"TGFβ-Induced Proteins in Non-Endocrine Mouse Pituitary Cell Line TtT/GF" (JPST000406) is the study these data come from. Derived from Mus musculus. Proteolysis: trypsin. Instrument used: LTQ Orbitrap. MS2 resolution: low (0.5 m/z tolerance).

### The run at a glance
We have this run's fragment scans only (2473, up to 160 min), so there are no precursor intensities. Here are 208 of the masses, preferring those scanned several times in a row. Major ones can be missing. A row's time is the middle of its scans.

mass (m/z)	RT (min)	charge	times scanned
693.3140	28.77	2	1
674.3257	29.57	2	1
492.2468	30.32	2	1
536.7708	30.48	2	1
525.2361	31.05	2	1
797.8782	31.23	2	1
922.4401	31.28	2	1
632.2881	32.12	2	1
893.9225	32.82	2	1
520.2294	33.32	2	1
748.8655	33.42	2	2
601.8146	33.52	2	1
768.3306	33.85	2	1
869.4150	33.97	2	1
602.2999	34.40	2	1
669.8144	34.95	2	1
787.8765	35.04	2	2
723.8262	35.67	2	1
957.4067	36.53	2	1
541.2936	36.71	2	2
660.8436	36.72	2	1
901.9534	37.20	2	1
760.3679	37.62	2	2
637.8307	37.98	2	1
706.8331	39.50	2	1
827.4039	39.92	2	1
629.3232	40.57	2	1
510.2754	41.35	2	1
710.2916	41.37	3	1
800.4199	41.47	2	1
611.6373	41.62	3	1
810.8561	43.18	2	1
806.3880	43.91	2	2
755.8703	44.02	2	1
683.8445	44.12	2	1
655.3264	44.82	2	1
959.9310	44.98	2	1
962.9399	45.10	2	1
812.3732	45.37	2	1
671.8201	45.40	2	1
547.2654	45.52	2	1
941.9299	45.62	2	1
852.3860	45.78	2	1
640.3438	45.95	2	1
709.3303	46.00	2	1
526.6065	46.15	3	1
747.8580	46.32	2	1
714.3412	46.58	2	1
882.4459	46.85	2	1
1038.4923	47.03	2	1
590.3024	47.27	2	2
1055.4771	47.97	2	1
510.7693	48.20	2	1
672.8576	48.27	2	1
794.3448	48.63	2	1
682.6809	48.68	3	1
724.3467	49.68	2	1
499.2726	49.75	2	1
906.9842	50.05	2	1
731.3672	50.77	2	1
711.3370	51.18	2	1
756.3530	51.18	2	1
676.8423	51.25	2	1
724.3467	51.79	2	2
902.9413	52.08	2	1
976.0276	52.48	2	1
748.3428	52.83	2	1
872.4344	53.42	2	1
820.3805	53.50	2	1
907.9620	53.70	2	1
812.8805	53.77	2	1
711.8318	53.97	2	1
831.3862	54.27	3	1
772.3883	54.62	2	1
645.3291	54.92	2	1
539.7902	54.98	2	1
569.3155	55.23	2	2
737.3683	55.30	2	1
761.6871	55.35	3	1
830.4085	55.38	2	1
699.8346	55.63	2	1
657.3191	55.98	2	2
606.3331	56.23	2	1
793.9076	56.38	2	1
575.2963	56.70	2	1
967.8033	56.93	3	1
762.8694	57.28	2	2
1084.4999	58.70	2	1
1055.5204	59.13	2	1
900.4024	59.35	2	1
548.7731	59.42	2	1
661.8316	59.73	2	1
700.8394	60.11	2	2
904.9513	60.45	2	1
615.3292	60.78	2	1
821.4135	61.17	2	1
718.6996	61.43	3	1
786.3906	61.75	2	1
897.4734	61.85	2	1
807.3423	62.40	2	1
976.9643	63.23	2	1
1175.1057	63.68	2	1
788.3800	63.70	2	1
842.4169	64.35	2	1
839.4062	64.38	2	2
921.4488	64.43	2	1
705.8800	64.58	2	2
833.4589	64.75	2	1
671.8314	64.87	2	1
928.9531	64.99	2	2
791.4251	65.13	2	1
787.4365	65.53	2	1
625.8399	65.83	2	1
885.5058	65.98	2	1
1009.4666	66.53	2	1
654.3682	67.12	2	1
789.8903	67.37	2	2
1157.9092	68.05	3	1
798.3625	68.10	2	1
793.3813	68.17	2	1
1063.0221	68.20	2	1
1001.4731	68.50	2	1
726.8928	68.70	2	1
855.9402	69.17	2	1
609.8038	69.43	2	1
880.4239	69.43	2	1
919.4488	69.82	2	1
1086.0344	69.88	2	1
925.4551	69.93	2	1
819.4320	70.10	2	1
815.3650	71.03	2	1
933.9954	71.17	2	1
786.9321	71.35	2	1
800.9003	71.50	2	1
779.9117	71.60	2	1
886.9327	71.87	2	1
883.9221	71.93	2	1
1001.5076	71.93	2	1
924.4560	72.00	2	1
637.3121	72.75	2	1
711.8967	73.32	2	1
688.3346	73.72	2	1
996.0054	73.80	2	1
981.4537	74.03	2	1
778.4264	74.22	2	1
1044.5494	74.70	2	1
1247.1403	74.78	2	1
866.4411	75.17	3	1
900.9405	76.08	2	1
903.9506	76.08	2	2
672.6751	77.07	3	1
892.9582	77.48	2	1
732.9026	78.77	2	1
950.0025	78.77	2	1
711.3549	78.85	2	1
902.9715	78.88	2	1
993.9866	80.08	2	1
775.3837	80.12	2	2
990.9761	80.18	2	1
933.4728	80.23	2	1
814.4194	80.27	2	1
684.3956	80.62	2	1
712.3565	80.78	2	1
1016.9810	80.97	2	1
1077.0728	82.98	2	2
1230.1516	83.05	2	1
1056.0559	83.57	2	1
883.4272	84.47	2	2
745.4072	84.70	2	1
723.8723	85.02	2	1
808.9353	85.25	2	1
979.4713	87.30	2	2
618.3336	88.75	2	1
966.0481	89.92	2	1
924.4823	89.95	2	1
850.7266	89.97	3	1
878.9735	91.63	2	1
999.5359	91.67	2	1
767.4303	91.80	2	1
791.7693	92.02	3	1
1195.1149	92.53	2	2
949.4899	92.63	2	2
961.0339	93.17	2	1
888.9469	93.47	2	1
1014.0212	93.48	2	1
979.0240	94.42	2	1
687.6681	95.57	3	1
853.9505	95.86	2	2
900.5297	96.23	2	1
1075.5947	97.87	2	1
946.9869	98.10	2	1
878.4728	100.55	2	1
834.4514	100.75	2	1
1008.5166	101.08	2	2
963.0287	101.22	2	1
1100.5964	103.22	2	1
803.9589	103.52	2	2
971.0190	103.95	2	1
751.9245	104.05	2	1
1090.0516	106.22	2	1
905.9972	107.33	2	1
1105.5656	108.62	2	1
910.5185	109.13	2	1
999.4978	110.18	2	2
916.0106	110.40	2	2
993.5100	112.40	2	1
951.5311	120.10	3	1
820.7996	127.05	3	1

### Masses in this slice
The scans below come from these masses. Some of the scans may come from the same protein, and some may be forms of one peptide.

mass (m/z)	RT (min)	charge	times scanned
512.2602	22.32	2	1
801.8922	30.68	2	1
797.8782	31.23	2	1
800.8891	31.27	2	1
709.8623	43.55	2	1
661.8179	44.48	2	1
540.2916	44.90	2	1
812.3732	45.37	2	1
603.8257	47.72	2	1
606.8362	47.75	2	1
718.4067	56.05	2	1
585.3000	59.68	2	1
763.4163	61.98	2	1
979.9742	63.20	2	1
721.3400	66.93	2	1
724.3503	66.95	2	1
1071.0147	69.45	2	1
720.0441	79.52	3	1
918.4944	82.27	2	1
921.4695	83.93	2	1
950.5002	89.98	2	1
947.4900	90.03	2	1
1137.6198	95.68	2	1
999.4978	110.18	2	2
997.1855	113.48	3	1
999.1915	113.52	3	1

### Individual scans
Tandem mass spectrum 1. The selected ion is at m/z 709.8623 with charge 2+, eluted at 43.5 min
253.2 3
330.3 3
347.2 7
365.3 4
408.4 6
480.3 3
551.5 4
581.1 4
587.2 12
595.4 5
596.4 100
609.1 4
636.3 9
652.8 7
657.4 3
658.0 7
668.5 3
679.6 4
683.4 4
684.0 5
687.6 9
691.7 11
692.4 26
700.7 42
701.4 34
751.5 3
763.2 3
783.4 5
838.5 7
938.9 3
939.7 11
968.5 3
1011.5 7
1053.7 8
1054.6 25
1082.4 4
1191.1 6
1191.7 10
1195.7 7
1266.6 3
Proposed sequence: NIHDTSDLDAIAK[+6.0201]
Confidence: 99%
Source protein: Constitutive coactivator of PPAR-gamma-like protein 1 (FAM120A, Q6A0A9)
Matched peaks:
253.2 3 ?
330.3 3 ?
347.2 7 b3-H2O
365.3 4 b3
408.4 6 y4
480.3 3 b4
551.5 4 ?
581.1 4 ?
587.2 12 ?
595.4 5 ?
596.4 100 y11^2+
609.1 4 ?
636.3 9 y6
652.8 7 ?
657.4 3 ?
658.0 7 ?
668.5 3 ?
679.6 4 ?
683.4 4 ?
684.0 5 ?
687.6 9 ?
691.7 11 ?
692.4 26 ?
700.7 42 prec-H2O^2+
701.4 34 ?
751.5 3 y7
763.2 3 ?
783.4 5 b7
838.5 7 y8
938.9 3 ?
939.7 11 y9
968.5 3 ?
1011.5 7 b9
1053.7 8 ?
1054.6 25 y10
1082.4 4 b10
1191.1 6 ?
1191.7 10 y11
1195.7 7 b11
1266.6 3 b12

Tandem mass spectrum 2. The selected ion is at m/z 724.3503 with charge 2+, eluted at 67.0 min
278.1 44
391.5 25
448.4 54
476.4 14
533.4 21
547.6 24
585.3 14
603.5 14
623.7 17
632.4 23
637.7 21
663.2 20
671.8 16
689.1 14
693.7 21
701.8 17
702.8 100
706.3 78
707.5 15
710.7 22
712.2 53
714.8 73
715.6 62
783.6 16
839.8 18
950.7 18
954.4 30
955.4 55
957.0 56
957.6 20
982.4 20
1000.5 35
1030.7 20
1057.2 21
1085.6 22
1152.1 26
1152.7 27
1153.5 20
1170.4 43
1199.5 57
Proposed sequence: TFNMDEYVGLPR[+6.0201]
Confidence: 99%
Source protein: Glucosamine-6-phosphate deaminase 1 (Gnpda1, O88958) (or a close relative)
Matched peaks:
278.1 44 y2
391.5 25 y3
448.4 54 y4
476.4 14 b4-H2O
533.4 21 ?
547.6 24 y5
585.3 14 ?
603.5 14 ?
623.7 17 ?
632.4 23 ?
637.7 21 ?
663.2 20 ?
671.8 16 ?
689.1 14 ?
693.7 21 ?
701.8 17 ?
702.8 100 ?
706.3 78 ?
707.5 15 ?
710.7 22 y6
712.2 53 ?
714.8 73 ?
715.6 62 ?
783.6 16 ?
839.8 18 ?
950.7 18 ?
954.4 30 y8
955.4 55 ?
957.0 56 ?
957.6 20 ?
982.4 20 b8-H2O
1000.5 35 b8
1030.7 20 ?
1057.2 21 ?
1085.6 22 y9
1152.1 26 ?
1152.7 27 ?
1153.5 20 ?
1170.4 43 b10
1199.5 57 y10

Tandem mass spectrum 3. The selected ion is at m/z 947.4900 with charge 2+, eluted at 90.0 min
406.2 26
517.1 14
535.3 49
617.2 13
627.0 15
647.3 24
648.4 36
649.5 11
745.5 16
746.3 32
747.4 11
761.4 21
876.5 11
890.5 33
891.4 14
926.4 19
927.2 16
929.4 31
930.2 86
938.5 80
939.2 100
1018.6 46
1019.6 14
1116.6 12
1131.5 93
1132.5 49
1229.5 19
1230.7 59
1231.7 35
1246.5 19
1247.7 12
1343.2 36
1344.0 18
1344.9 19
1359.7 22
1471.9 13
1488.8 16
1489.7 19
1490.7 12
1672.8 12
Proposed sequence: QSTSFLVLQEILESDGK
Confidence: 99%
Source protein: PDZ and LIM domain protein 1 (Pdlim1, O70400)
Matched peaks:
406.2 26 y4
517.1 14 ?
535.3 49 y5
617.2 13 ?
627.0 15 ?
647.3 24 b6-NH3
648.4 36 y6
649.5 11 y6 isotope
745.5 16 b7-H2O
746.3 32 y13^2+ or b7-NH3
747.4 11 ?
761.4 21 y7
876.5 11 b8
890.5 33 y8
891.4 14 y8 isotope
926.4 19 ?
927.2 16 ?
929.4 31 ?
930.2 86 ?
938.5 80 prec-H2O^2+
939.2 100 ?
1018.6 46 y9
1019.6 14 y9 isotope
1116.6 12 b10-NH3
1131.5 93 y10
1132.5 49 y10 isotope
1229.5 19 ?
1230.7 59 y11
1231.7 35 y11 isotope
1246.5 19 ?
1247.7 12 ?
1343.2 36 ?
1344.0 18 ?
1344.9 19 ?
1359.7 22 b12
1471.9 13 ?
1488.8 16 b13
1489.7 19 ?
1490.7 12 ?
1672.8 12 b15-H2O

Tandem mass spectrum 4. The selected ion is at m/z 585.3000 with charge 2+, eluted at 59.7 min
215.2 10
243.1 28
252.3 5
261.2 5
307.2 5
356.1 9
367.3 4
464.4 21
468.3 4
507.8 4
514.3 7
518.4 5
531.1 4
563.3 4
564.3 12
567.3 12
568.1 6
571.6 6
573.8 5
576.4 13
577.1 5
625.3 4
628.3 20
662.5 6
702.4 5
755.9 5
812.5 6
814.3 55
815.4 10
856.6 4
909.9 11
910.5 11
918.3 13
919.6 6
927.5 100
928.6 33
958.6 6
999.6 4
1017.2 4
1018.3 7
Proposed sequence: LELWC[+57.0215]TDVK[+6.0201]
Confidence: 99%
Source protein: 26S proteasome non-ATPase regulatory subunit 13 (Psmd13, Q9WVJ2)
Matched peaks:
215.2 10 a2
243.1 28 b2
252.3 5 ?
261.2 5 ?
307.2 5 ?
356.1 9 b3
367.3 4 y3
464.4 21 y7^2+
468.3 4 y4
507.8 4 ?
514.3 7 a4
518.4 5 ?
531.1 4 ?
563.3 4 ?
564.3 12 ?
567.3 12 ?
568.1 6 ?
571.6 6 ?
573.8 5 ?
576.4 13 prec-H2O^2+
577.1 5 ?
625.3 4 ?
628.3 20 y5
662.5 6 ?
702.4 5 ?
755.9 5 ?
812.5 6 ?
814.3 55 y6
815.4 10 y6 isotope
856.6 4 ?
909.9 11 ?
910.5 11 y7-NH3
918.3 13 b7
919.6 6 ?
927.5 100 y7
928.6 33 y7 isotope
958.6 6 ?
999.6 4 ?
1017.2 4 ?
1018.3 7 ?

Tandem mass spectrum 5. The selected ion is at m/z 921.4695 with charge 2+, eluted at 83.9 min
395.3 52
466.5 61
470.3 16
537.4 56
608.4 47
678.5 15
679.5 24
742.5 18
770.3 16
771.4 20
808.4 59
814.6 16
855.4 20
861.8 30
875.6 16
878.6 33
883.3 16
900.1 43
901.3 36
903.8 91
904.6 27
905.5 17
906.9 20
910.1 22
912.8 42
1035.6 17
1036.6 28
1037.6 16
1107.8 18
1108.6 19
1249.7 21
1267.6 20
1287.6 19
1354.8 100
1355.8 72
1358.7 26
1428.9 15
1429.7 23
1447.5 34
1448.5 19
Proposed sequence: LTSSVSC[+57.0215]ALDEAAAALTR[+6.0201]
Confidence: 99%
Source protein: Ankyrin repeat domain-containing protein 17 (Ankrd17, Q99NH0)
Matched peaks:
395.3 52 y3
466.5 61 y4
470.3 16 b5-H2O
537.4 56 y5
608.4 47 y6
678.5 15 ?
679.5 24 y7
742.5 18 ?
770.3 16 ?
771.4 20 y15^2+
808.4 59 y8
814.6 16 y16^2+
855.4 20 ?
861.8 30 ?
875.6 16 ?
878.6 33 ?
883.3 16 ?
900.1 43 ?
901.3 36 ?
903.8 91 ?
904.6 27 ?
905.5 17 ?
906.9 20 ?
910.1 22 ?
912.8 42 prec-H2O^2+
1035.6 17 ?
1036.6 28 y10
1037.6 16 y10 isotope
1107.8 18 y11
1108.6 19 ?
1249.7 21 y12-H2O
1267.6 20 y12
1287.6 19 b13-H2O
1354.8 100 y13
1355.8 72 y13 isotope
1358.7 26 b14-H2O
1428.9 15 ?
1429.7 23 b15-H2O
1447.5 34 ?
1448.5 19 ?

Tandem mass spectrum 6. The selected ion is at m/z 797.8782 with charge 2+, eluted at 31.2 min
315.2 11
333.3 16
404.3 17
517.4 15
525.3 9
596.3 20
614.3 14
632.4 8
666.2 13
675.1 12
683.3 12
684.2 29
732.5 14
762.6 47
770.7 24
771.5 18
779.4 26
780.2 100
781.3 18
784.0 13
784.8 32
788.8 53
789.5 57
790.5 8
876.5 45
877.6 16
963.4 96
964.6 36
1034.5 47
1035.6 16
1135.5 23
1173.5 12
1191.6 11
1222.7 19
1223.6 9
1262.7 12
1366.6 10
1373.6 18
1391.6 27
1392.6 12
Proposed sequence: VEGSSTASSGSQLAEGK
Confidence: 99%
Source protein: Constitutive coactivator of PPAR-gamma-like protein 1 (FAM120A, Q6A0A9)
Matched peaks:
315.2 11 y3-H2O
333.3 16 y3
404.3 17 y4
517.4 15 y5
525.3 9 ?
596.3 20 ?
614.3 14 b7-H2O
632.4 8 b7
666.2 13 ?
675.1 12 y15-H2O^2+
683.3 12 ?
684.2 29 y15^2+
732.5 14 y7
762.6 47 ?
770.7 24 ?
771.5 18 ?
779.4 26 ?
780.2 100 ?
781.3 18 ?
784.0 13 ?
784.8 32 ?
788.8 53 prec-H2O^2+
789.5 57 y8
790.5 8 y8 isotope
876.5 45 y9
877.6 16 y9 isotope
963.4 96 y10
964.6 36 y10 isotope
1034.5 47 y11
1035.6 16 y11 isotope
1135.5 23 y12
1173.5 12 ?
1191.6 11 b13
1222.7 19 y13
1223.6 9 y13 isotope
1262.7 12 b14
1366.6 10 y15
1373.6 18 ?
1391.6 27 b15
1392.6 12 b15 isotope

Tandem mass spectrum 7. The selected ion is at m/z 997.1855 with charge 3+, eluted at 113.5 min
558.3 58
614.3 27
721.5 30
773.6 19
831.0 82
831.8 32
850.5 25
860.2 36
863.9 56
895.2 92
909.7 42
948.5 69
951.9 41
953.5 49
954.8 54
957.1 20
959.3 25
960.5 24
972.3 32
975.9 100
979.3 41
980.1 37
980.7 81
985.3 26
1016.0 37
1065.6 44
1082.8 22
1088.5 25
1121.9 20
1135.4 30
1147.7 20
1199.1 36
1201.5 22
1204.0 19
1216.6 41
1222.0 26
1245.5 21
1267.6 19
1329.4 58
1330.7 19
Proposed sequence: LMEPIYLVEIQC[+57.0215]PEQVVGGIYGVLNR
Confidence: 90%
Source protein: Elongation factor 2 (Eef2, P58252)
Matched peaks:
558.3 58 y5
614.3 27 ?
721.5 30 y6
773.6 19 ?
831.0 82 y15^2+
831.8 32 ?
850.5 25 ?
860.2 36 b7
863.9 56 ?
895.2 92 y16^2+
909.7 42 ?
948.5 69 y9
951.9 41 y17^2+
953.5 49 ?
954.8 54 ?
957.1 20 ?
959.3 25 b8
960.5 24 ?
972.3 32 b16^2+
975.9 100 ?
979.3 41 ?
980.1 37 ?
980.7 81 ?
985.3 26 ?
1016.0 37 y18^2+
1065.6 44 y19^2+
1082.8 22 ?
1088.5 25 b9
1121.9 20 y20^2+
1135.4 30 b20^2+
1147.7 20 ?
1199.1 36 ?
1201.5 22 b10
1204.0 19 y21^2+
1216.6 41 b21^2+
1222.0 26 ?
1245.5 21 b22^2+
1267.6 19 ?
1329.4 58 ?
1330.7 19 ?

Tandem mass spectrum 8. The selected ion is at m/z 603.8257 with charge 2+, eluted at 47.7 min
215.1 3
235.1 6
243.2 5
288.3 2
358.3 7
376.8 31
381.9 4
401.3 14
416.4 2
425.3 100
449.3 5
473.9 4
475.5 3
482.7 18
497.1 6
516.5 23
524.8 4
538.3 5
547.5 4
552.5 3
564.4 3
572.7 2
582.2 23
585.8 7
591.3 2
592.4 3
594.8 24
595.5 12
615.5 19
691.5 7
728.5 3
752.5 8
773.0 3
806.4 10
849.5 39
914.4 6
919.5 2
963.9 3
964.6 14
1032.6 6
Proposed sequence: LEDPHVDIIR
Confidence: 99%
Source protein: Transmembrane protein 43 (Tmem43, Q9DBS1)
Matched peaks:
215.1 3 a2
235.1 6 ?
243.2 5 b2
288.3 2 y2
358.3 7 b3
376.8 31 y6^2+
381.9 4 ?
401.3 14 y3
416.4 2 ?
425.3 100 y7^2+
449.3 5 ?
473.9 4 ?
475.5 3 ?
482.7 18 y8^2+
497.1 6 ?
516.5 23 y4
524.8 4 ?
538.3 5 y9-H2O^2+
547.5 4 y9^2+
552.5 3 ?
564.4 3 a5
572.7 2 ?
582.2 23 ?
585.8 7 ?
591.3 2 ?
592.4 3 b5
594.8 24 prec-H2O^2+
595.5 12 ?
615.5 19 y5
691.5 7 b6
728.5 3 ?
752.5 8 y6
773.0 3 ?
806.4 10 b7
849.5 39 y7
914.4 6 ?
919.5 2 b8
963.9 3 ?
964.6 14 y8
1032.6 6 b9

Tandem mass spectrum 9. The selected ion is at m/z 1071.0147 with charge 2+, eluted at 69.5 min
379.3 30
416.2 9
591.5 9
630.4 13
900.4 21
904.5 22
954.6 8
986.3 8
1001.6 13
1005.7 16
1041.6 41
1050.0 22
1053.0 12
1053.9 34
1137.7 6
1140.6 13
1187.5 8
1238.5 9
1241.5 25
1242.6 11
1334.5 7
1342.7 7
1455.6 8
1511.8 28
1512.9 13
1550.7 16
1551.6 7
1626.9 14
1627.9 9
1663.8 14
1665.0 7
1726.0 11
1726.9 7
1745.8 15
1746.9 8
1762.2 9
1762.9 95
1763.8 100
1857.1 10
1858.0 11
Proposed sequence: FHMVDGNVTGEFTDLVPEK[+6.0201]
Confidence: 99%
Source protein: Activator of 90 kDa heat shock protein ATPase homolog 1 (Ahsa1, Q8BK64)
Matched peaks:
379.3 30 y3
416.2 9 b3
591.5 9 y5
630.4 13 b5
900.4 21 b8
904.5 22 ?
954.6 8 y8
986.3 8 ?
1001.6 13 b9
1005.7 16 ?
1041.6 41 b10-NH3
1050.0 22 ?
1053.0 12 ?
1053.9 34 ?
1137.7 6 ?
1140.6 13 y10
1187.5 8 b11
1238.5 9 ?
1241.5 25 y11
1242.6 11 y11 isotope
1334.5 7 b12
1342.7 7 ?
1455.6 8 ?
1511.8 28 y14
1512.9 13 y14 isotope
1550.7 16 b14
1551.6 7 b14 isotope
1626.9 14 y15
1627.9 9 y15 isotope
1663.8 14 b15
1665.0 7 ?
1726.0 11 y16
1726.9 7 y16 isotope
1745.8 15 b16-NH3
1746.9 8 b16-NH3 isotope
1762.2 9 ?
1762.9 95 b16
1763.8 100 b16 isotope
1857.1 10 y17
1858.0 11 y17 isotope

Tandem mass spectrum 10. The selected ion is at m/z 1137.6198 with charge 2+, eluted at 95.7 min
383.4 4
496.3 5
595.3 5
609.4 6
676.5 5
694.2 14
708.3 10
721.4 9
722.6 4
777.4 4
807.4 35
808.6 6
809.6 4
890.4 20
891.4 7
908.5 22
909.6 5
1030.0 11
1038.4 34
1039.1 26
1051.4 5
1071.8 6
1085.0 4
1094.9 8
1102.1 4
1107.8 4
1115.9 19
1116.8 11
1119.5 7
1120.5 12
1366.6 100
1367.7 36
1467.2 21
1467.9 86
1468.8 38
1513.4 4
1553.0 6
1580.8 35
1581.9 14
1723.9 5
Proposed sequence: VVPVADIITPNQFEAELLSGR[+6.0201]
Confidence: 90%
Source protein: Pyridoxal kinase (Pdxk, Q8K183)
Matched peaks:
383.4 4 ?
496.3 5 ?
595.3 5 ?
609.4 6 ?
676.5 5 b7-H2O
694.2 14 b7
708.3 10 ?
721.4 9 ?
722.6 4 ?
777.4 4 ?
807.4 35 b8
808.6 6 b8 isotope
809.6 4 ?
890.4 20 b9-H2O
891.4 7 b9-H2O isotope
908.5 22 b9
909.6 5 b9 isotope
1030.0 11 y19-H2O^2+ or y19-NH3^2+
1038.4 34 y19^2+
1039.1 26 ?
1051.4 5 ?
1071.8 6 ?
1085.0 4 ?
1094.9 8 ?
1102.1 4 ?
1107.8 4 ?
1115.9 19 ?
1116.8 11 ?
1119.5 7 b11
1120.5 12 ?
1366.6 100 y12
1367.7 36 y12 isotope
1467.2 21 ?
1467.9 86 y13
1468.8 38 y13 isotope
1513.4 4 ?
1553.0 6 ?
1580.8 35 y14
1581.9 14 y14 isotope
1723.9 5 b16

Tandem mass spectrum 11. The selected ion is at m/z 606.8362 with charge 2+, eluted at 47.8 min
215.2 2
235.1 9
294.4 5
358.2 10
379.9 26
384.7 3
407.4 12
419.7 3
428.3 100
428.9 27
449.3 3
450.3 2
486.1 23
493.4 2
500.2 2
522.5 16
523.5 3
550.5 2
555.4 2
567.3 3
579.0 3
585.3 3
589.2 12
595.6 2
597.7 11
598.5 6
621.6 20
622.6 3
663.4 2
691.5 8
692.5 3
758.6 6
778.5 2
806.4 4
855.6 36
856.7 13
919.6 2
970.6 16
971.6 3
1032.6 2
Compared with scan 8, this peptide measures about 6.02 Da heavier. Recurring here: that scan's b3, b6, b7, b8 and b9. Shifted by that mass: scan 8's y2 to 294.4, y3 to 407.4, y4 to 522.5, y5 to 621.6, y6 to 758.6.
Proposed sequence: LEDPHVDIIR[+6.0201]
Confidence: 99%
Source protein: Transmembrane protein 43 (Tmem43, Q9DBS1)
Matched peaks:
215.2 2 a2
235.1 9 ?
294.4 5 y2
358.2 10 b3
379.9 26 y6^2+
384.7 3 ?
407.4 12 y3
419.7 3 ?
428.3 100 y7^2+
428.9 27 ?
449.3 3 ?
450.3 2 ?
486.1 23 y8^2+
493.4 2 ?
500.2 2 ?
522.5 16 y4
523.5 3 y4 isotope
550.5 2 y9^2+
555.4 2 ?
567.3 3 ?
579.0 3 ?
585.3 3 ?
589.2 12 ?
595.6 2 ?
597.7 11 prec-H2O^2+
598.5 6 ?
621.6 20 y5
622.6 3 y5 isotope
663.4 2 a6
691.5 8 b6
692.5 3 b6 isotope
758.6 6 y6
778.5 2 a7
806.4 4 b7
855.6 36 y7
856.7 13 y7 isotope
919.6 2 b8
970.6 16 y8
971.6 3 y8 isotope
1032.6 2 b9

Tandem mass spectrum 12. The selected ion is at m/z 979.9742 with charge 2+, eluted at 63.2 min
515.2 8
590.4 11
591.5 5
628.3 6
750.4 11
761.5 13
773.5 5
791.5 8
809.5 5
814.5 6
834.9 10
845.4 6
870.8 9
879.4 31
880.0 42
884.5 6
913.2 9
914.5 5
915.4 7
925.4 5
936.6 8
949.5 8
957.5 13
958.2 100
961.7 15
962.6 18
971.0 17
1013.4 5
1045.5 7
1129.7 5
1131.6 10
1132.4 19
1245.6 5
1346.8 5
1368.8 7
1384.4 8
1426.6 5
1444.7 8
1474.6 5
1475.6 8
Proposed sequence: SLPSVETLGC[+57.0215]TSVIC[+57.0215]SDK[+6.0201]
Confidence: 99%
Source protein: Sarcoplasmic/endoplasmic reticulum calcium ATPase 2 (Atp2a2, O55143) (or a close relative)
Matched peaks:
515.2 8 y4
590.4 11 ?
591.5 5 ?
628.3 6 y5
750.4 11 ?
761.5 13 ?
773.5 5 ?
791.5 8 ?
809.5 5 b8-H2O
814.5 6 y7
834.9 10 ?
845.4 6 ?
870.8 9 y16-H2O^2+
879.4 31 ?
880.0 42 y16^2+
884.5 6 b9
913.2 9 ?
914.5 5 ?
915.4 7 y8
925.4 5 ?
936.6 8 y17^2+
949.5 8 ?
957.5 13 ?
958.2 100 ?
961.7 15 ?
962.6 18 ?
971.0 17 prec-H2O^2+
1013.4 5 ?
1045.5 7 ?
1129.7 5 ?
1131.6 10 ?
1132.4 19 y10
1245.6 5 y11
1346.8 5 ?
1368.8 7 ?
1384.4 8 ?
1426.6 5 b14-H2O
1444.7 8 b14
1474.6 5 ?
1475.6 8 y13

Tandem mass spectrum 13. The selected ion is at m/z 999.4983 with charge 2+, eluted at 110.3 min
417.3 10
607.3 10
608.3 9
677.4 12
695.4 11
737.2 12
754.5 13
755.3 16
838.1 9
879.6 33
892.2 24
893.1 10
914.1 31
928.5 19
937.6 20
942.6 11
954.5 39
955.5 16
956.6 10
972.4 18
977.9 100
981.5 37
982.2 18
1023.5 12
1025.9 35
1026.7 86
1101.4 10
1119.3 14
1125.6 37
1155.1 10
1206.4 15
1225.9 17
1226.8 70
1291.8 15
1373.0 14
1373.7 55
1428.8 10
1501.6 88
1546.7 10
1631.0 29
Proposed sequence: NGPVEGAFTVFSDFLTYK[+6.0201]
Confidence: 99%
Source protein: Cathepsin B (Ctsb, P10605)
Matched peaks:
417.3 10 y3
607.3 10 b7-H2O
608.3 9 ?
677.4 12 y5
695.4 11 ?
737.2 12 ?
754.5 13 b8-H2O
755.3 16 b8-NH3
838.1 9 ?
879.6 33 y7
892.2 24 ?
893.1 10 ?
914.1 31 y16^2+
928.5 19 ?
937.6 20 ?
942.6 11 y17^2+
954.5 39 b10-H2O
955.5 16 ?
956.6 10 ?
972.4 18 b10
977.9 100 ?
981.5 37 ?
982.2 18 ?
1023.5 12 ?
1025.9 35 ?
1026.7 86 y8
1101.4 10 b11-H2O
1119.3 14 ?
1125.6 37 y9
1155.1 10 ?
1206.4 15 b12
1225.9 17 ?
1226.8 70 y10
1291.8 15 ?
1373.0 14 ?
1373.7 55 y11
1428.8 10 ?
1501.6 88 y13
1546.7 10 ?
1631.0 29 y14

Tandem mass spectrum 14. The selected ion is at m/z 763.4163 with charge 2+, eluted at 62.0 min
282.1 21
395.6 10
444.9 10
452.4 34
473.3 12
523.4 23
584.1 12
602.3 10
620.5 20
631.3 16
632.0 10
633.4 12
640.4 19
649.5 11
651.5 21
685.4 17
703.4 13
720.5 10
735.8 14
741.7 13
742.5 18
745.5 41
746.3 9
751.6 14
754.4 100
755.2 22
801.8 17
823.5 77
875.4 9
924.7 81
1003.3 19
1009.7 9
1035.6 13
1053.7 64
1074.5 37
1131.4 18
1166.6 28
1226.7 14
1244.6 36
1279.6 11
Proposed sequence: FVLLETGDQAGITR[+6.0201]
Confidence: 99%
Source protein: Zinc finger CCCH-type antiviral protein 1 (Zc3hav1, Q3UPF5)
Matched peaks:
282.1 21 y2
395.6 10 ?
444.9 10 ?
452.4 34 y4
473.3 12 b4
523.4 23 y5
584.1 12 y11^2+
602.3 10 b5
620.5 20 ?
631.3 16 ?
632.0 10 ?
633.4 12 y6-H2O
640.4 19 y12^2+
649.5 11 ?
651.5 21 y6
685.4 17 b6-H2O
703.4 13 b6
720.5 10 ?
735.8 14 ?
741.7 13 ?
742.5 18 b7-H2O
745.5 41 ?
746.3 9 ?
751.6 14 ?
754.4 100 prec-H2O^2+
755.2 22 ?
801.8 17 ?
823.5 77 y8
875.4 9 b8
924.7 81 y9
1003.3 19 ?
1009.7 9 ?
1035.6 13 y10-H2O
1053.7 64 y10
1074.5 37 b10
1131.4 18 b11
1166.6 28 y11
1226.7 14 b12-H2O
1244.6 36 b12
1279.6 11 y12

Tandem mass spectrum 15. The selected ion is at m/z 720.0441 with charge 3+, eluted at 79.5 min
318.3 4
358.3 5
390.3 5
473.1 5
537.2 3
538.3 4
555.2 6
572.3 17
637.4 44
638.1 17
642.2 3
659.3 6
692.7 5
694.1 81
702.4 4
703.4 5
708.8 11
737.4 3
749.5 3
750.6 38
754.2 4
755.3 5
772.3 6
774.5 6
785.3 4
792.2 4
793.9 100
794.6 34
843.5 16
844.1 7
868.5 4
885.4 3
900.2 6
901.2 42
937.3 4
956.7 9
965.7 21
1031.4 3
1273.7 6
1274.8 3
Proposed sequence: NNEDVSIIPPLFTVSVDHR[+6.0201]
Confidence: 90%
Source protein: Translocon-associated protein subunit delta (Ssr4, Q62186)
Matched peaks:
318.3 4 y2
358.3 5 b3
390.3 5 ?
473.1 5 b4
537.2 3 ?
538.3 4 ?
555.2 6 b5-NH3
572.3 17 b5
637.4 44 y11^2+
638.1 17 ?
642.2 3 b6-NH3
659.3 6 b6
692.7 5 ?
694.1 81 y12^2+
702.4 4 ?
703.4 5 ?
708.8 11 ?
737.4 3 ?
749.5 3 ?
750.6 38 y13^2+
754.2 4 ?
755.3 5 b7-NH3
772.3 6 b7
774.5 6 ?
785.3 4 ?
792.2 4 ?
793.9 100 y14^2+
794.6 34 ?
843.5 16 y15^2+
844.1 7 ?
868.5 4 b8-NH3
885.4 3 b8
900.2 6 ?
901.2 42 y16^2+
937.3 4 ?
956.7 9 y17-H2O^2+
965.7 21 y17^2+
1031.4 3 ?
1273.7 6 y11
1274.8 3 y11 isotope

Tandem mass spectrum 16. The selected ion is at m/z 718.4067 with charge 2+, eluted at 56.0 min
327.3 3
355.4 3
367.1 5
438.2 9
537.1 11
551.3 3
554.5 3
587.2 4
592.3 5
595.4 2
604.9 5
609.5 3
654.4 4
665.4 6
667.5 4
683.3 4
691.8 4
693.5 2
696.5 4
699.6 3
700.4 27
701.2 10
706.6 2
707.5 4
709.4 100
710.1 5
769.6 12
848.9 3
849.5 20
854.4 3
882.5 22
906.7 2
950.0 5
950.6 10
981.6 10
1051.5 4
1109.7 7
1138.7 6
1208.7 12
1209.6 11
Proposed sequence: QVVGAVIDEGLTTK[+6.0201]
Confidence: 99%
Source protein: Uncharacterized protein C11orf98 homolog (Q9D937)
Matched peaks:
327.3 3 b3
355.4 3 y3
367.1 5 b4-NH3
438.2 9 b5-NH3
537.1 11 ?
551.3 3 ?
554.5 3 b6
587.2 4 ?
592.3 5 ?
595.4 2 ?
604.9 5 y12^2+
609.5 3 ?
654.4 4 y6
665.4 6 ?
667.5 4 b7
683.3 4 ?
691.8 4 ?
693.5 2 ?
696.5 4 ?
699.6 3 ?
700.4 27 ?
701.2 10 ?
706.6 2 ?
707.5 4 ?
709.4 100 prec-H2O^2+
710.1 5 ?
769.6 12 y7
848.9 3 ?
849.5 20 ?
854.4 3 ?
882.5 22 y8
906.7 2 ?
950.0 5 ?
950.6 10 b10-H2O
981.6 10 y9
1051.5 4 ?
1109.7 7 y11
1138.7 6 ?
1208.7 12 y12
1209.6 11 y12 isotope

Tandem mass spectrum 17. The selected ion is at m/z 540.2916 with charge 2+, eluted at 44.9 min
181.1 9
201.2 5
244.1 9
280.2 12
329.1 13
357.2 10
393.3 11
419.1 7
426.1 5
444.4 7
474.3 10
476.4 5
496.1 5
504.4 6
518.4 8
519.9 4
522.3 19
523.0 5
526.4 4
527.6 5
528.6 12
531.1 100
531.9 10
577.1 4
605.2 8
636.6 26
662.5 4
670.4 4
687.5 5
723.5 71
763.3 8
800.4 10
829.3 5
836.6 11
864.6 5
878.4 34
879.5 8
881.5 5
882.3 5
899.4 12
Proposed sequence: AGDLSNELVR[+6.0201]
Confidence: 99%
Source protein: Tensin-3 (Tns3, Q5SSZ5)
Matched peaks:
181.1 9 y1
201.2 5 ?
244.1 9 b3
280.2 12 y2
329.1 13 ?
357.2 10 b4
393.3 11 y3
419.1 7 ?
426.1 5 ?
444.4 7 ?
474.3 10 ?
476.4 5 y8^2+
496.1 5 ?
504.4 6 y4-H2O
518.4 8 ?
519.9 4 ?
522.3 19 y4
523.0 5 ?
526.4 4 ?
527.6 5 ?
528.6 12 ?
531.1 100 prec-H2O^2+
531.9 10 ?
577.1 4 ?
605.2 8 ?
636.6 26 ?
662.5 4 ?
670.4 4 b7-NH3
687.5 5 ?
723.5 71 y6
763.3 8 ?
800.4 10 b8
829.3 5 ?
836.6 11 y7
864.6 5 ?
878.4 34 ?
879.5 8 ?
881.5 5 b9-H2O
882.3 5 ?
899.4 12 b9

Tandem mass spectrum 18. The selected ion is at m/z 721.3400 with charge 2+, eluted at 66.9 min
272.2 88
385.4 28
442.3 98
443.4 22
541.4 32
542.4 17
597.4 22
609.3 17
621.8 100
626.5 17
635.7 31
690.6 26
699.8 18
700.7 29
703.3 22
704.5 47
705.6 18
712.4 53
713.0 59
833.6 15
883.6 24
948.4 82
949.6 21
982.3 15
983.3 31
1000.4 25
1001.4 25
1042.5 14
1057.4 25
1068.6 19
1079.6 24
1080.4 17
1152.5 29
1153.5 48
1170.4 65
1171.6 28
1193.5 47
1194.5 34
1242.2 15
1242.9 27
Against scan 2, the neutral mass is about 6.02 Da lighter. The peaks in common include that scan's b8 and b10. Moved by the same mass: that scan's y2 to 272.2, y3 to 385.4, y4 to 442.3, y5 to 541.4, y6 to 704.5.
Proposed sequence: TFNMDEYVGLPR
Confidence: 99%
Source protein: Glucosamine-6-phosphate deaminase 1 (Gnpda1, O88958) (or a close relative)
Matched peaks:
272.2 88 y2
385.4 28 y3
442.3 98 y4
443.4 22 y4 isotope
541.4 32 y5
542.4 17 ?
597.4 22 y10^2+
609.3 17 b5
621.8 100 ?
626.5 17 ?
635.7 31 ?
690.6 26 ?
699.8 18 ?
700.7 29 ?
703.3 22 ?
704.5 47 y6
705.6 18 y6 isotope
712.4 53 prec-H2O^2+
713.0 59 ?
833.6 15 y7
883.6 24 ?
948.4 82 y8
949.6 21 y8 isotope
982.3 15 ?
983.3 31 b8-NH3
1000.4 25 b8
1001.4 25 ?
1042.5 14 ?
1057.4 25 b9
1068.6 19 ?
1079.6 24 y9
1080.4 17 ?
1152.5 29 b10-H2O
1153.5 48 b10-NH3
1170.4 65 b10
1171.6 28 b10 isotope
1193.5 47 y10
1194.5 34 y10 isotope
1242.2 15 ?
1242.9 27 ?

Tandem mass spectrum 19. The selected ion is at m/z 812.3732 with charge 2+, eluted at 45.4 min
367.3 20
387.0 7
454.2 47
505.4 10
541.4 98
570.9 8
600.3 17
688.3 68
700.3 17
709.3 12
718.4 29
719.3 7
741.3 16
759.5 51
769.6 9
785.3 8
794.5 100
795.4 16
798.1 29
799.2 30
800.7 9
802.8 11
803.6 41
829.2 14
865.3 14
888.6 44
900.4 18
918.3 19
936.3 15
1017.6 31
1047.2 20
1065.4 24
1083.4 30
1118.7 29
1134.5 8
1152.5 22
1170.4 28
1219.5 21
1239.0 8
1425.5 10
Proposed sequence: STSETTEEAFSSSVR[+6.0201]
Confidence: 99%
Source protein: MICOS complex subunit Mic60 (Immt, Q8CAQ8)
Matched peaks:
367.3 20 y3
387.0 7 b4-H2O
454.2 47 y4
505.4 10 ?
541.4 98 y5
570.9 8 ?
600.3 17 ?
688.3 68 y6
700.3 17 ?
709.3 12 ?
718.4 29 b7-H2O or y13^2+
719.3 7 ?
741.3 16 ?
759.5 51 y7
769.6 9 ?
785.3 8 ?
794.5 100 ?
795.4 16 ?
798.1 29 ?
799.2 30 ?
800.7 9 ?
802.8 11 ?
803.6 41 prec-H2O^2+
829.2 14 ?
865.3 14 b8
888.6 44 y8
900.4 18 ?
918.3 19 b9-H2O
936.3 15 b9
1017.6 31 y9
1047.2 20 ?
1065.4 24 b10-H2O
1083.4 30 b10
1118.7 29 y10
1134.5 8 ?
1152.5 22 b11-H2O
1170.4 28 b11
1219.5 21 y11
1239.0 8 ?
1425.5 10 b14-H2O

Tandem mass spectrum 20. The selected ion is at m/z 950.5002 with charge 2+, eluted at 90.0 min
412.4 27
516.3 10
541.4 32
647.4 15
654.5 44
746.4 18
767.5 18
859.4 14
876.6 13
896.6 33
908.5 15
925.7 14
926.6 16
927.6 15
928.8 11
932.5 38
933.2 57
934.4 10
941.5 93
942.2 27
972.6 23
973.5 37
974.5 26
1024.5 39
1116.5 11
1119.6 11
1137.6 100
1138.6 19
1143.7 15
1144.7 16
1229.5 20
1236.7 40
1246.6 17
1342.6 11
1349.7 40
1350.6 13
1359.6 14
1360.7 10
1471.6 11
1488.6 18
Relative to scan 3, the neutral mass is about 6.02 Da heavier. The peaks in common include that scan's b8 and b12. Shifted by that mass: that scan's y4 to 412.4, y5 to 541.4, y6 to 654.5, y7 to 767.5, y8 to 896.6.
Proposed sequence: QSTSFLVLQEILESDGK[+6.0201]
Confidence: 99%
Source protein: PDZ and LIM domain protein 1 (Pdlim1, O70400)
Matched peaks:
412.4 27 y4
516.3 10 ?
541.4 32 y5
647.4 15 b6-NH3
654.5 44 y6
746.4 18 b7-NH3
767.5 18 y7
859.4 14 b8-NH3
876.6 13 b8
896.6 33 y8
908.5 15 ?
925.7 14 ?
926.6 16 ?
927.6 15 ?
928.8 11 ?
932.5 38 ?
933.2 57 ?
934.4 10 ?
941.5 93 prec-H2O^2+
942.2 27 ?
972.6 23 ?
973.5 37 ?
974.5 26 ?
1024.5 39 y9
1116.5 11 b10-NH3
1119.6 11 y10-H2O
1137.6 100 y10
1138.6 19 y10 isotope
1143.7 15 ?
1144.7 16 ?
1229.5 20 b11-NH3
1236.7 40 y11
1246.6 17 b11
1342.6 11 ?
1349.7 40 y12
1350.6 13 y12 isotope
1359.6 14 b12
1360.7 10 b12 isotope
1471.6 11 ?
1488.6 18 ?

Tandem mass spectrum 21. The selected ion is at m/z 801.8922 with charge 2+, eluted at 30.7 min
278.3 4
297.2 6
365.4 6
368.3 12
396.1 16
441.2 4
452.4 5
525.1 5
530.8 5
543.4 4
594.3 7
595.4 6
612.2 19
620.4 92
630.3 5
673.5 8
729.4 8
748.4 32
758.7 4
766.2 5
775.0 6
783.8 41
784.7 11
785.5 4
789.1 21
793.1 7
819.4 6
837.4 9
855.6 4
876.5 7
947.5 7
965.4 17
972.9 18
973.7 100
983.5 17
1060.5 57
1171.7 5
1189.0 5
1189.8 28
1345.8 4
Proposed sequence: EQGVESPGAQPASSPR[+6.0201]
Confidence: 99%
Source protein: Alpha-taxilin (Txlna, Q6PAM1)
Matched peaks:
278.3 4 y2
297.2 6 b3-H2O
365.4 6 y3
368.3 12 ?
396.1 16 b4-H2O
441.2 4 ?
452.4 5 y4
525.1 5 b5-H2O
530.8 5 y11^2+
543.4 4 b5
594.3 7 ?
595.4 6 ?
612.2 19 b6-H2O
620.4 92 y6
630.3 5 b6
673.5 8 y14^2+
729.4 8 ?
748.4 32 y7
758.7 4 ?
766.2 5 b8-H2O
775.0 6 ?
783.8 41 ?
784.7 11 ?
785.5 4 ?
789.1 21 ?
793.1 7 prec-H2O^2+
819.4 6 y8
837.4 9 b9-H2O
855.6 4 b9
876.5 7 y9
947.5 7 ?
965.4 17 b10-H2O
972.9 18 ?
973.7 100 y10
983.5 17 b10
1060.5 57 y11
1171.7 5 y12-H2O
1189.0 5 ?
1189.8 28 y12
1345.8 4 y14

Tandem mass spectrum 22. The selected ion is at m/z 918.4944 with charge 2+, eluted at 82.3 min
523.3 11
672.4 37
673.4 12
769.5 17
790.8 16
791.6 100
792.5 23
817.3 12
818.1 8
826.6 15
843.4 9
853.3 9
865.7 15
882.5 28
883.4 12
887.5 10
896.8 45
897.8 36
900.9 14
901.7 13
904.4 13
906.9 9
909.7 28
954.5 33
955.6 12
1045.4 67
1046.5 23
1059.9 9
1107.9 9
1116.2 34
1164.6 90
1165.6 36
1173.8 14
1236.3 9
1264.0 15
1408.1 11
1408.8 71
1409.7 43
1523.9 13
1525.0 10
Proposed sequence: LAQDPFPLYPGELLEK[+6.0201]
Confidence: 90%
Source protein: Major vault protein (Mvp, Q9EQK5)
Matched peaks:
523.3 11 ?
672.4 37 b6
673.4 12 b6 isotope
769.5 17 b7
790.8 16 ?
791.6 100 y7
792.5 23 y7 isotope
817.3 12 ?
818.1 8 ?
826.6 15 y14^2+
843.4 9 ?
853.3 9 ?
865.7 15 ?
882.5 28 b8
883.4 12 b8 isotope
887.5 10 ?
896.8 45 ?
897.8 36 ?
900.9 14 ?
901.7 13 ?
904.4 13 ?
906.9 9 ?
909.7 28 prec-H2O^2+
954.5 33 y8
955.6 12 y8 isotope
1045.4 67 b9
1046.5 23 b9 isotope
1059.9 9 ?
1107.9 9 ?
1116.2 34 ?
1164.6 90 y10
1165.6 36 y10 isotope
1173.8 14 ?
1236.3 9 ?
1264.0 15 ?
1408.1 11 ?
1408.8 71 y12
1409.7 43 y12 isotope
1523.9 13 y13
1525.0 10 y13 isotope

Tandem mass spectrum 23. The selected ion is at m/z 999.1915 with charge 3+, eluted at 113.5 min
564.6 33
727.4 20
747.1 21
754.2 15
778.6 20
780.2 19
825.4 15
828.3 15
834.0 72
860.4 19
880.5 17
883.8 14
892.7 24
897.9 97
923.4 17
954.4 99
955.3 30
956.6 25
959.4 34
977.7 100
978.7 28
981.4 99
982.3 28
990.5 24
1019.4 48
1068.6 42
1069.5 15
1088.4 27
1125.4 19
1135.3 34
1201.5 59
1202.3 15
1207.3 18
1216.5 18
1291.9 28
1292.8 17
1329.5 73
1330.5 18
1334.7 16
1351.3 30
Against scan 7, the neutral mass is about 6.02 Da heavier. Shared peaks include scan 7's b7, b8, b9, b10, b20^2+ and b21^2+. Moved by the same mass, divided by the ion's charge: that scan's y6 to 727.4, y9 to 954.4, y15^2+ to 834.0, y16^2+ to 897.9, y18^2+ to 1019.4.
Proposed sequence: LMEPIYLVEIQC[+57.0215]PEQVVGGIYGVLNR[+6.0201]
Confidence: 90%
Source protein: Elongation factor 2 (Eef2, P58252)
Matched peaks:
564.6 33 ?
727.4 20 y6
747.1 21 b6
754.2 15 y14^2+
778.6 20 ?
780.2 19 ?
825.4 15 ?
828.3 15 ?
834.0 72 y15^2+
860.4 19 b7
880.5 17 ?
883.8 14 ?
892.7 24 ?
897.9 97 y16^2+
923.4 17 ?
954.4 99 y9
955.3 30 y9 isotope
956.6 25 ?
959.4 34 b8
977.7 100 ?
978.7 28 ?
981.4 99 ?
982.3 28 ?
990.5 24 ?
1019.4 48 y18^2+
1068.6 42 y19^2+
1069.5 15 ?
1088.4 27 b9
1125.4 19 y20^2+
1135.3 34 b20^2+
1201.5 59 b10
1202.3 15 b10 isotope
1207.3 18 ?
1216.5 18 b21^2+
1291.9 28 ?
1292.8 17 ?
1329.5 73 b11
1330.5 18 b11 isotope
1334.7 16 ?
1351.3 30 b24^2+

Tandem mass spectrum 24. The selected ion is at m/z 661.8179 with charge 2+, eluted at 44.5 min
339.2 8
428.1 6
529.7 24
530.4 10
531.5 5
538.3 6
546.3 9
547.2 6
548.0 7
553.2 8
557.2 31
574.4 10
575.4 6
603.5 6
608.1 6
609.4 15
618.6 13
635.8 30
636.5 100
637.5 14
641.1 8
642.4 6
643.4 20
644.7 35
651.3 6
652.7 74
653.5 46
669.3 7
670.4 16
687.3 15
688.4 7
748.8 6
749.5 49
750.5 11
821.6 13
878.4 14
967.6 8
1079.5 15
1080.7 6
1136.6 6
Proposed sequence: WGSNELPAEEGK[+6.0201]
Confidence: 99%
Source protein: Sarcoplasmic/endoplasmic reticulum calcium ATPase 2 (Atp2a2, O55143)
Matched peaks:
339.2 8 y3
428.1 6 b4-NH3
529.7 24 ?
530.4 10 ?
531.5 5 ?
538.3 6 ?
546.3 9 a5
547.2 6 ?
548.0 7 ?
553.2 8 ?
557.2 31 b5-NH3
574.4 10 b5
575.4 6 ?
603.5 6 ?
608.1 6 ?
609.4 15 ?
618.6 13 ?
635.8 30 ?
636.5 100 y6
637.5 14 y6 isotope
641.1 8 ?
642.4 6 ?
643.4 20 ?
644.7 35 ?
651.3 6 ?
652.7 74 prec-H2O^2+
653.5 46 ?
669.3 7 b6-H2O
670.4 16 b6-NH3
687.3 15 b6
688.4 7 b6 isotope
748.8 6 ?
749.5 49 y7
750.5 11 y7 isotope
821.6 13 ?
878.4 14 y8
967.6 8 b9-NH3
1079.5 15 y10
1080.7 6 ?
1136.6 6 y11

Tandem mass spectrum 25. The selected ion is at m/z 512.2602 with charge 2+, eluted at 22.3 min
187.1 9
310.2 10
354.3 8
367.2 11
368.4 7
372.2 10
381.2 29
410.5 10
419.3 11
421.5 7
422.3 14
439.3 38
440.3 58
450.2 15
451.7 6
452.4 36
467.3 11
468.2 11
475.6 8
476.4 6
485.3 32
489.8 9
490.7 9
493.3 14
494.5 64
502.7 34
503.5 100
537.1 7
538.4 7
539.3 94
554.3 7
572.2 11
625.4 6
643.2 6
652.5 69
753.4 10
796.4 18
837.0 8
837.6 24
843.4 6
Proposed sequence: GEGQLSAAER[+6.0201]
Confidence: 99%
Source protein: Elongation factor 2 (Eef2, P58252)
Matched peaks:
187.1 9 b2
310.2 10 y2
354.3 8 b4-H2O
367.2 11 ?
368.4 7 ?
372.2 10 b4
381.2 29 y3
410.5 10 y8-H2O^2+
419.3 11 y8^2+
421.5 7 ?
422.3 14 ?
439.3 38 ?
440.3 58 ?
450.2 15 ?
451.7 6 ?
452.4 36 y4
467.3 11 b5-H2O
468.2 11 b5-NH3
475.6 8 ?
476.4 6 ?
485.3 32 b5
489.8 9 ?
490.7 9 ?
493.3 14 ?
494.5 64 ?
502.7 34 ?
503.5 100 prec-H2O^2+
537.1 7 ?
538.4 7 ?
539.3 94 y5
554.3 7 b6-H2O
572.2 11 b6
625.4 6 b7-H2O
643.2 6 b7
652.5 69 y6
753.4 10 ?
796.4 18 ?
837.0 8 ?
837.6 24 ?
843.4 6 b9

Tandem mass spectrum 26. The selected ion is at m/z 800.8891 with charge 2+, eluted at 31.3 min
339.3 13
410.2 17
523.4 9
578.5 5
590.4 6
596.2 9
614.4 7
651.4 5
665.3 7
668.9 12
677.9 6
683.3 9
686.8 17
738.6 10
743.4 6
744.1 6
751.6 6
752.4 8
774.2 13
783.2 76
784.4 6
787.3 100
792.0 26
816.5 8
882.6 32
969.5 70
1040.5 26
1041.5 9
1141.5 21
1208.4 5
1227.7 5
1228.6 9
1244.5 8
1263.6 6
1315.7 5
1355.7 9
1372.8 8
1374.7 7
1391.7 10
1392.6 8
Compared with scan 6, the neutral mass is about 6.02 Da heavier. Recurring here: that scan's b15. Shifted by that mass: scan 6's y3 to 339.3, y4 to 410.2, y5 to 523.4, y7 to 738.6, y9 to 882.6.
Proposed sequence: VEGSSTASSGSQLAEGK[+6.0201]
Confidence: 99%
Source protein: Constitutive coactivator of PPAR-gamma-like protein 1 (FAM120A, Q6A0A9)
Matched peaks:
339.3 13 y3
410.2 17 y4
523.4 9 y5
578.5 5 ?
590.4 6 ?
596.2 9 ?
614.4 7 b7-H2O
651.4 5 y6
665.3 7 ?
668.9 12 ?
677.9 6 y15-H2O^2+
683.3 9 ?
686.8 17 y15^2+
738.6 10 y7
743.4 6 ?
744.1 6 ?
751.6 6 y16^2+
752.4 8 ?
774.2 13 ?
783.2 76 ?
784.4 6 ?
787.3 100 ?
792.0 26 prec-H2O^2+
816.5 8 ?
882.6 32 y9
969.5 70 y10
1040.5 26 y11
1041.5 9 y11 isotope
1141.5 21 y12
1208.4 5 ?
1227.7 5 ?
1228.6 9 y13
1244.5 8 b14-H2O
1263.6 6 ?
1315.7 5 y14
1355.7 9 y15-NH3
1372.8 8 y15
1374.7 7 b15-NH3
1391.7 10 b15
1392.6 8 b15 isotope

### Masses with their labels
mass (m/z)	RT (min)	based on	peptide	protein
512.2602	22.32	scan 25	GEGQLSAAER[+6.0201]	Eef2
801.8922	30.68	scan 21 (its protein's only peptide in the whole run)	EQGVESPGAQPASSPR[+6.0201]	Txlna (rests on one peptide)
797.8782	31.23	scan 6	VEGSSTASSGSQLAEGK	FAM120A
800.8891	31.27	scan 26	VEGSSTASSGSQLAEGK[+6.0201]	FAM120A
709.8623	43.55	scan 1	NIHDTSDLDAIAK[+6.0201]	FAM120A
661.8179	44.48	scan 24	WGSNELPAEEGK[+6.0201]	Atp2a2
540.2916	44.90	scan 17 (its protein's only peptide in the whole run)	AGDLSNELVR[+6.0201]	Tns3 (rests on one peptide)
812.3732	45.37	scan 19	STSETTEEAFSSSVR[+6.0201]	Immt
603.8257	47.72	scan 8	LEDPHVDIIR	Tmem43
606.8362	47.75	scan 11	LEDPHVDIIR[+6.0201]	Tmem43
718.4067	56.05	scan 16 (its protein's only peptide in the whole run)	QVVGAVIDEGLTTK[+6.0201]	Uncharacterized protein C11orf98 homolog (Q9D937) (rests on one peptide)
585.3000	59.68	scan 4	LELWC[+57.0215]TDVK[+6.0201]	Psmd13
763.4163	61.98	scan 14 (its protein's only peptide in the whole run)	FVLLETGDQAGITR[+6.0201]	Zc3hav1 (rests on one peptide)
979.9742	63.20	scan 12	SLPSVETLGC[+57.0215]TSVIC[+57.0215]SDK[+6.0201]	Atp2a2 (or a close relative)
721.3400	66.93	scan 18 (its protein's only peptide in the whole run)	TFNMDEYVGLPR	Gnpda1 (or a close relative) (rests on one peptide)
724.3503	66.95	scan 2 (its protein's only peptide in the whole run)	TFNMDEYVGLPR[+6.0201]	Gnpda1 (or a close relative) (rests on one peptide)
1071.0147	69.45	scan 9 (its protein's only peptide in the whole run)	FHMVDGNVTGEFTDLVPEK[+6.0201]	Ahsa1 (rests on one peptide)
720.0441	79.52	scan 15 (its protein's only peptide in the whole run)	NNEDVSIIPPLFTVSVDHR[+6.0201]	Ssr4 (rests on one peptide)
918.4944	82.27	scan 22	LAQDPFPLYPGELLEK[+6.0201]	Mvp
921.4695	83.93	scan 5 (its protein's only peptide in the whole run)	LTSSVSC[+57.0215]ALDEAAAALTR[+6.0201]	Ankrd17 (rests on one peptide)
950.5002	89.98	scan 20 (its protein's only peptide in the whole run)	QSTSFLVLQEILESDGK[+6.0201]	Pdlim1 (rests on one peptide)
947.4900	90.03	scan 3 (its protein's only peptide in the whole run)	QSTSFLVLQEILESDGK	Pdlim1 (rests on one peptide)
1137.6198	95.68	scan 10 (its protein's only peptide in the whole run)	VVPVADIITPNQFEAELLSGR[+6.0201]	Pdxk (rests on one peptide)
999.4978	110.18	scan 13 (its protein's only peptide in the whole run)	NGPVEGAFTVFSDFLTYK[+6.0201]	Ctsb (rests on one peptide)
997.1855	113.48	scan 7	LMEPIYLVEIQC[+57.0215]PEQVVGGIYGVLNR	Eef2
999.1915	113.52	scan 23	LMEPIYLVEIQC[+57.0215]PEQVVGGIYGVLNR[+6.0201]	Eef2

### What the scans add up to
- Scans 1, 6 and 26: 2 peptides of Constitutive coactivator of PPAR-gamma-like protein 1 (FAM120A, Q6A0A9). These scans cover residues 292-304 and 501-517 of its 1112 residues.
- Scans 7, 23 and 25: 2 peptides of Elongation factor 2 (Eef2, P58252). These scans cover residues 240-249 and 740-765 of its 858 residues.
- Scans 12 and 24: 2 peptides of Sarcoplasmic/endoplasmic reticulum calcium ATPase 2 (Atp2a2, O55143). These scans cover residues 36-47 and 335-352 of its 1044 residues. 1 of the peptides could also come from a close relative.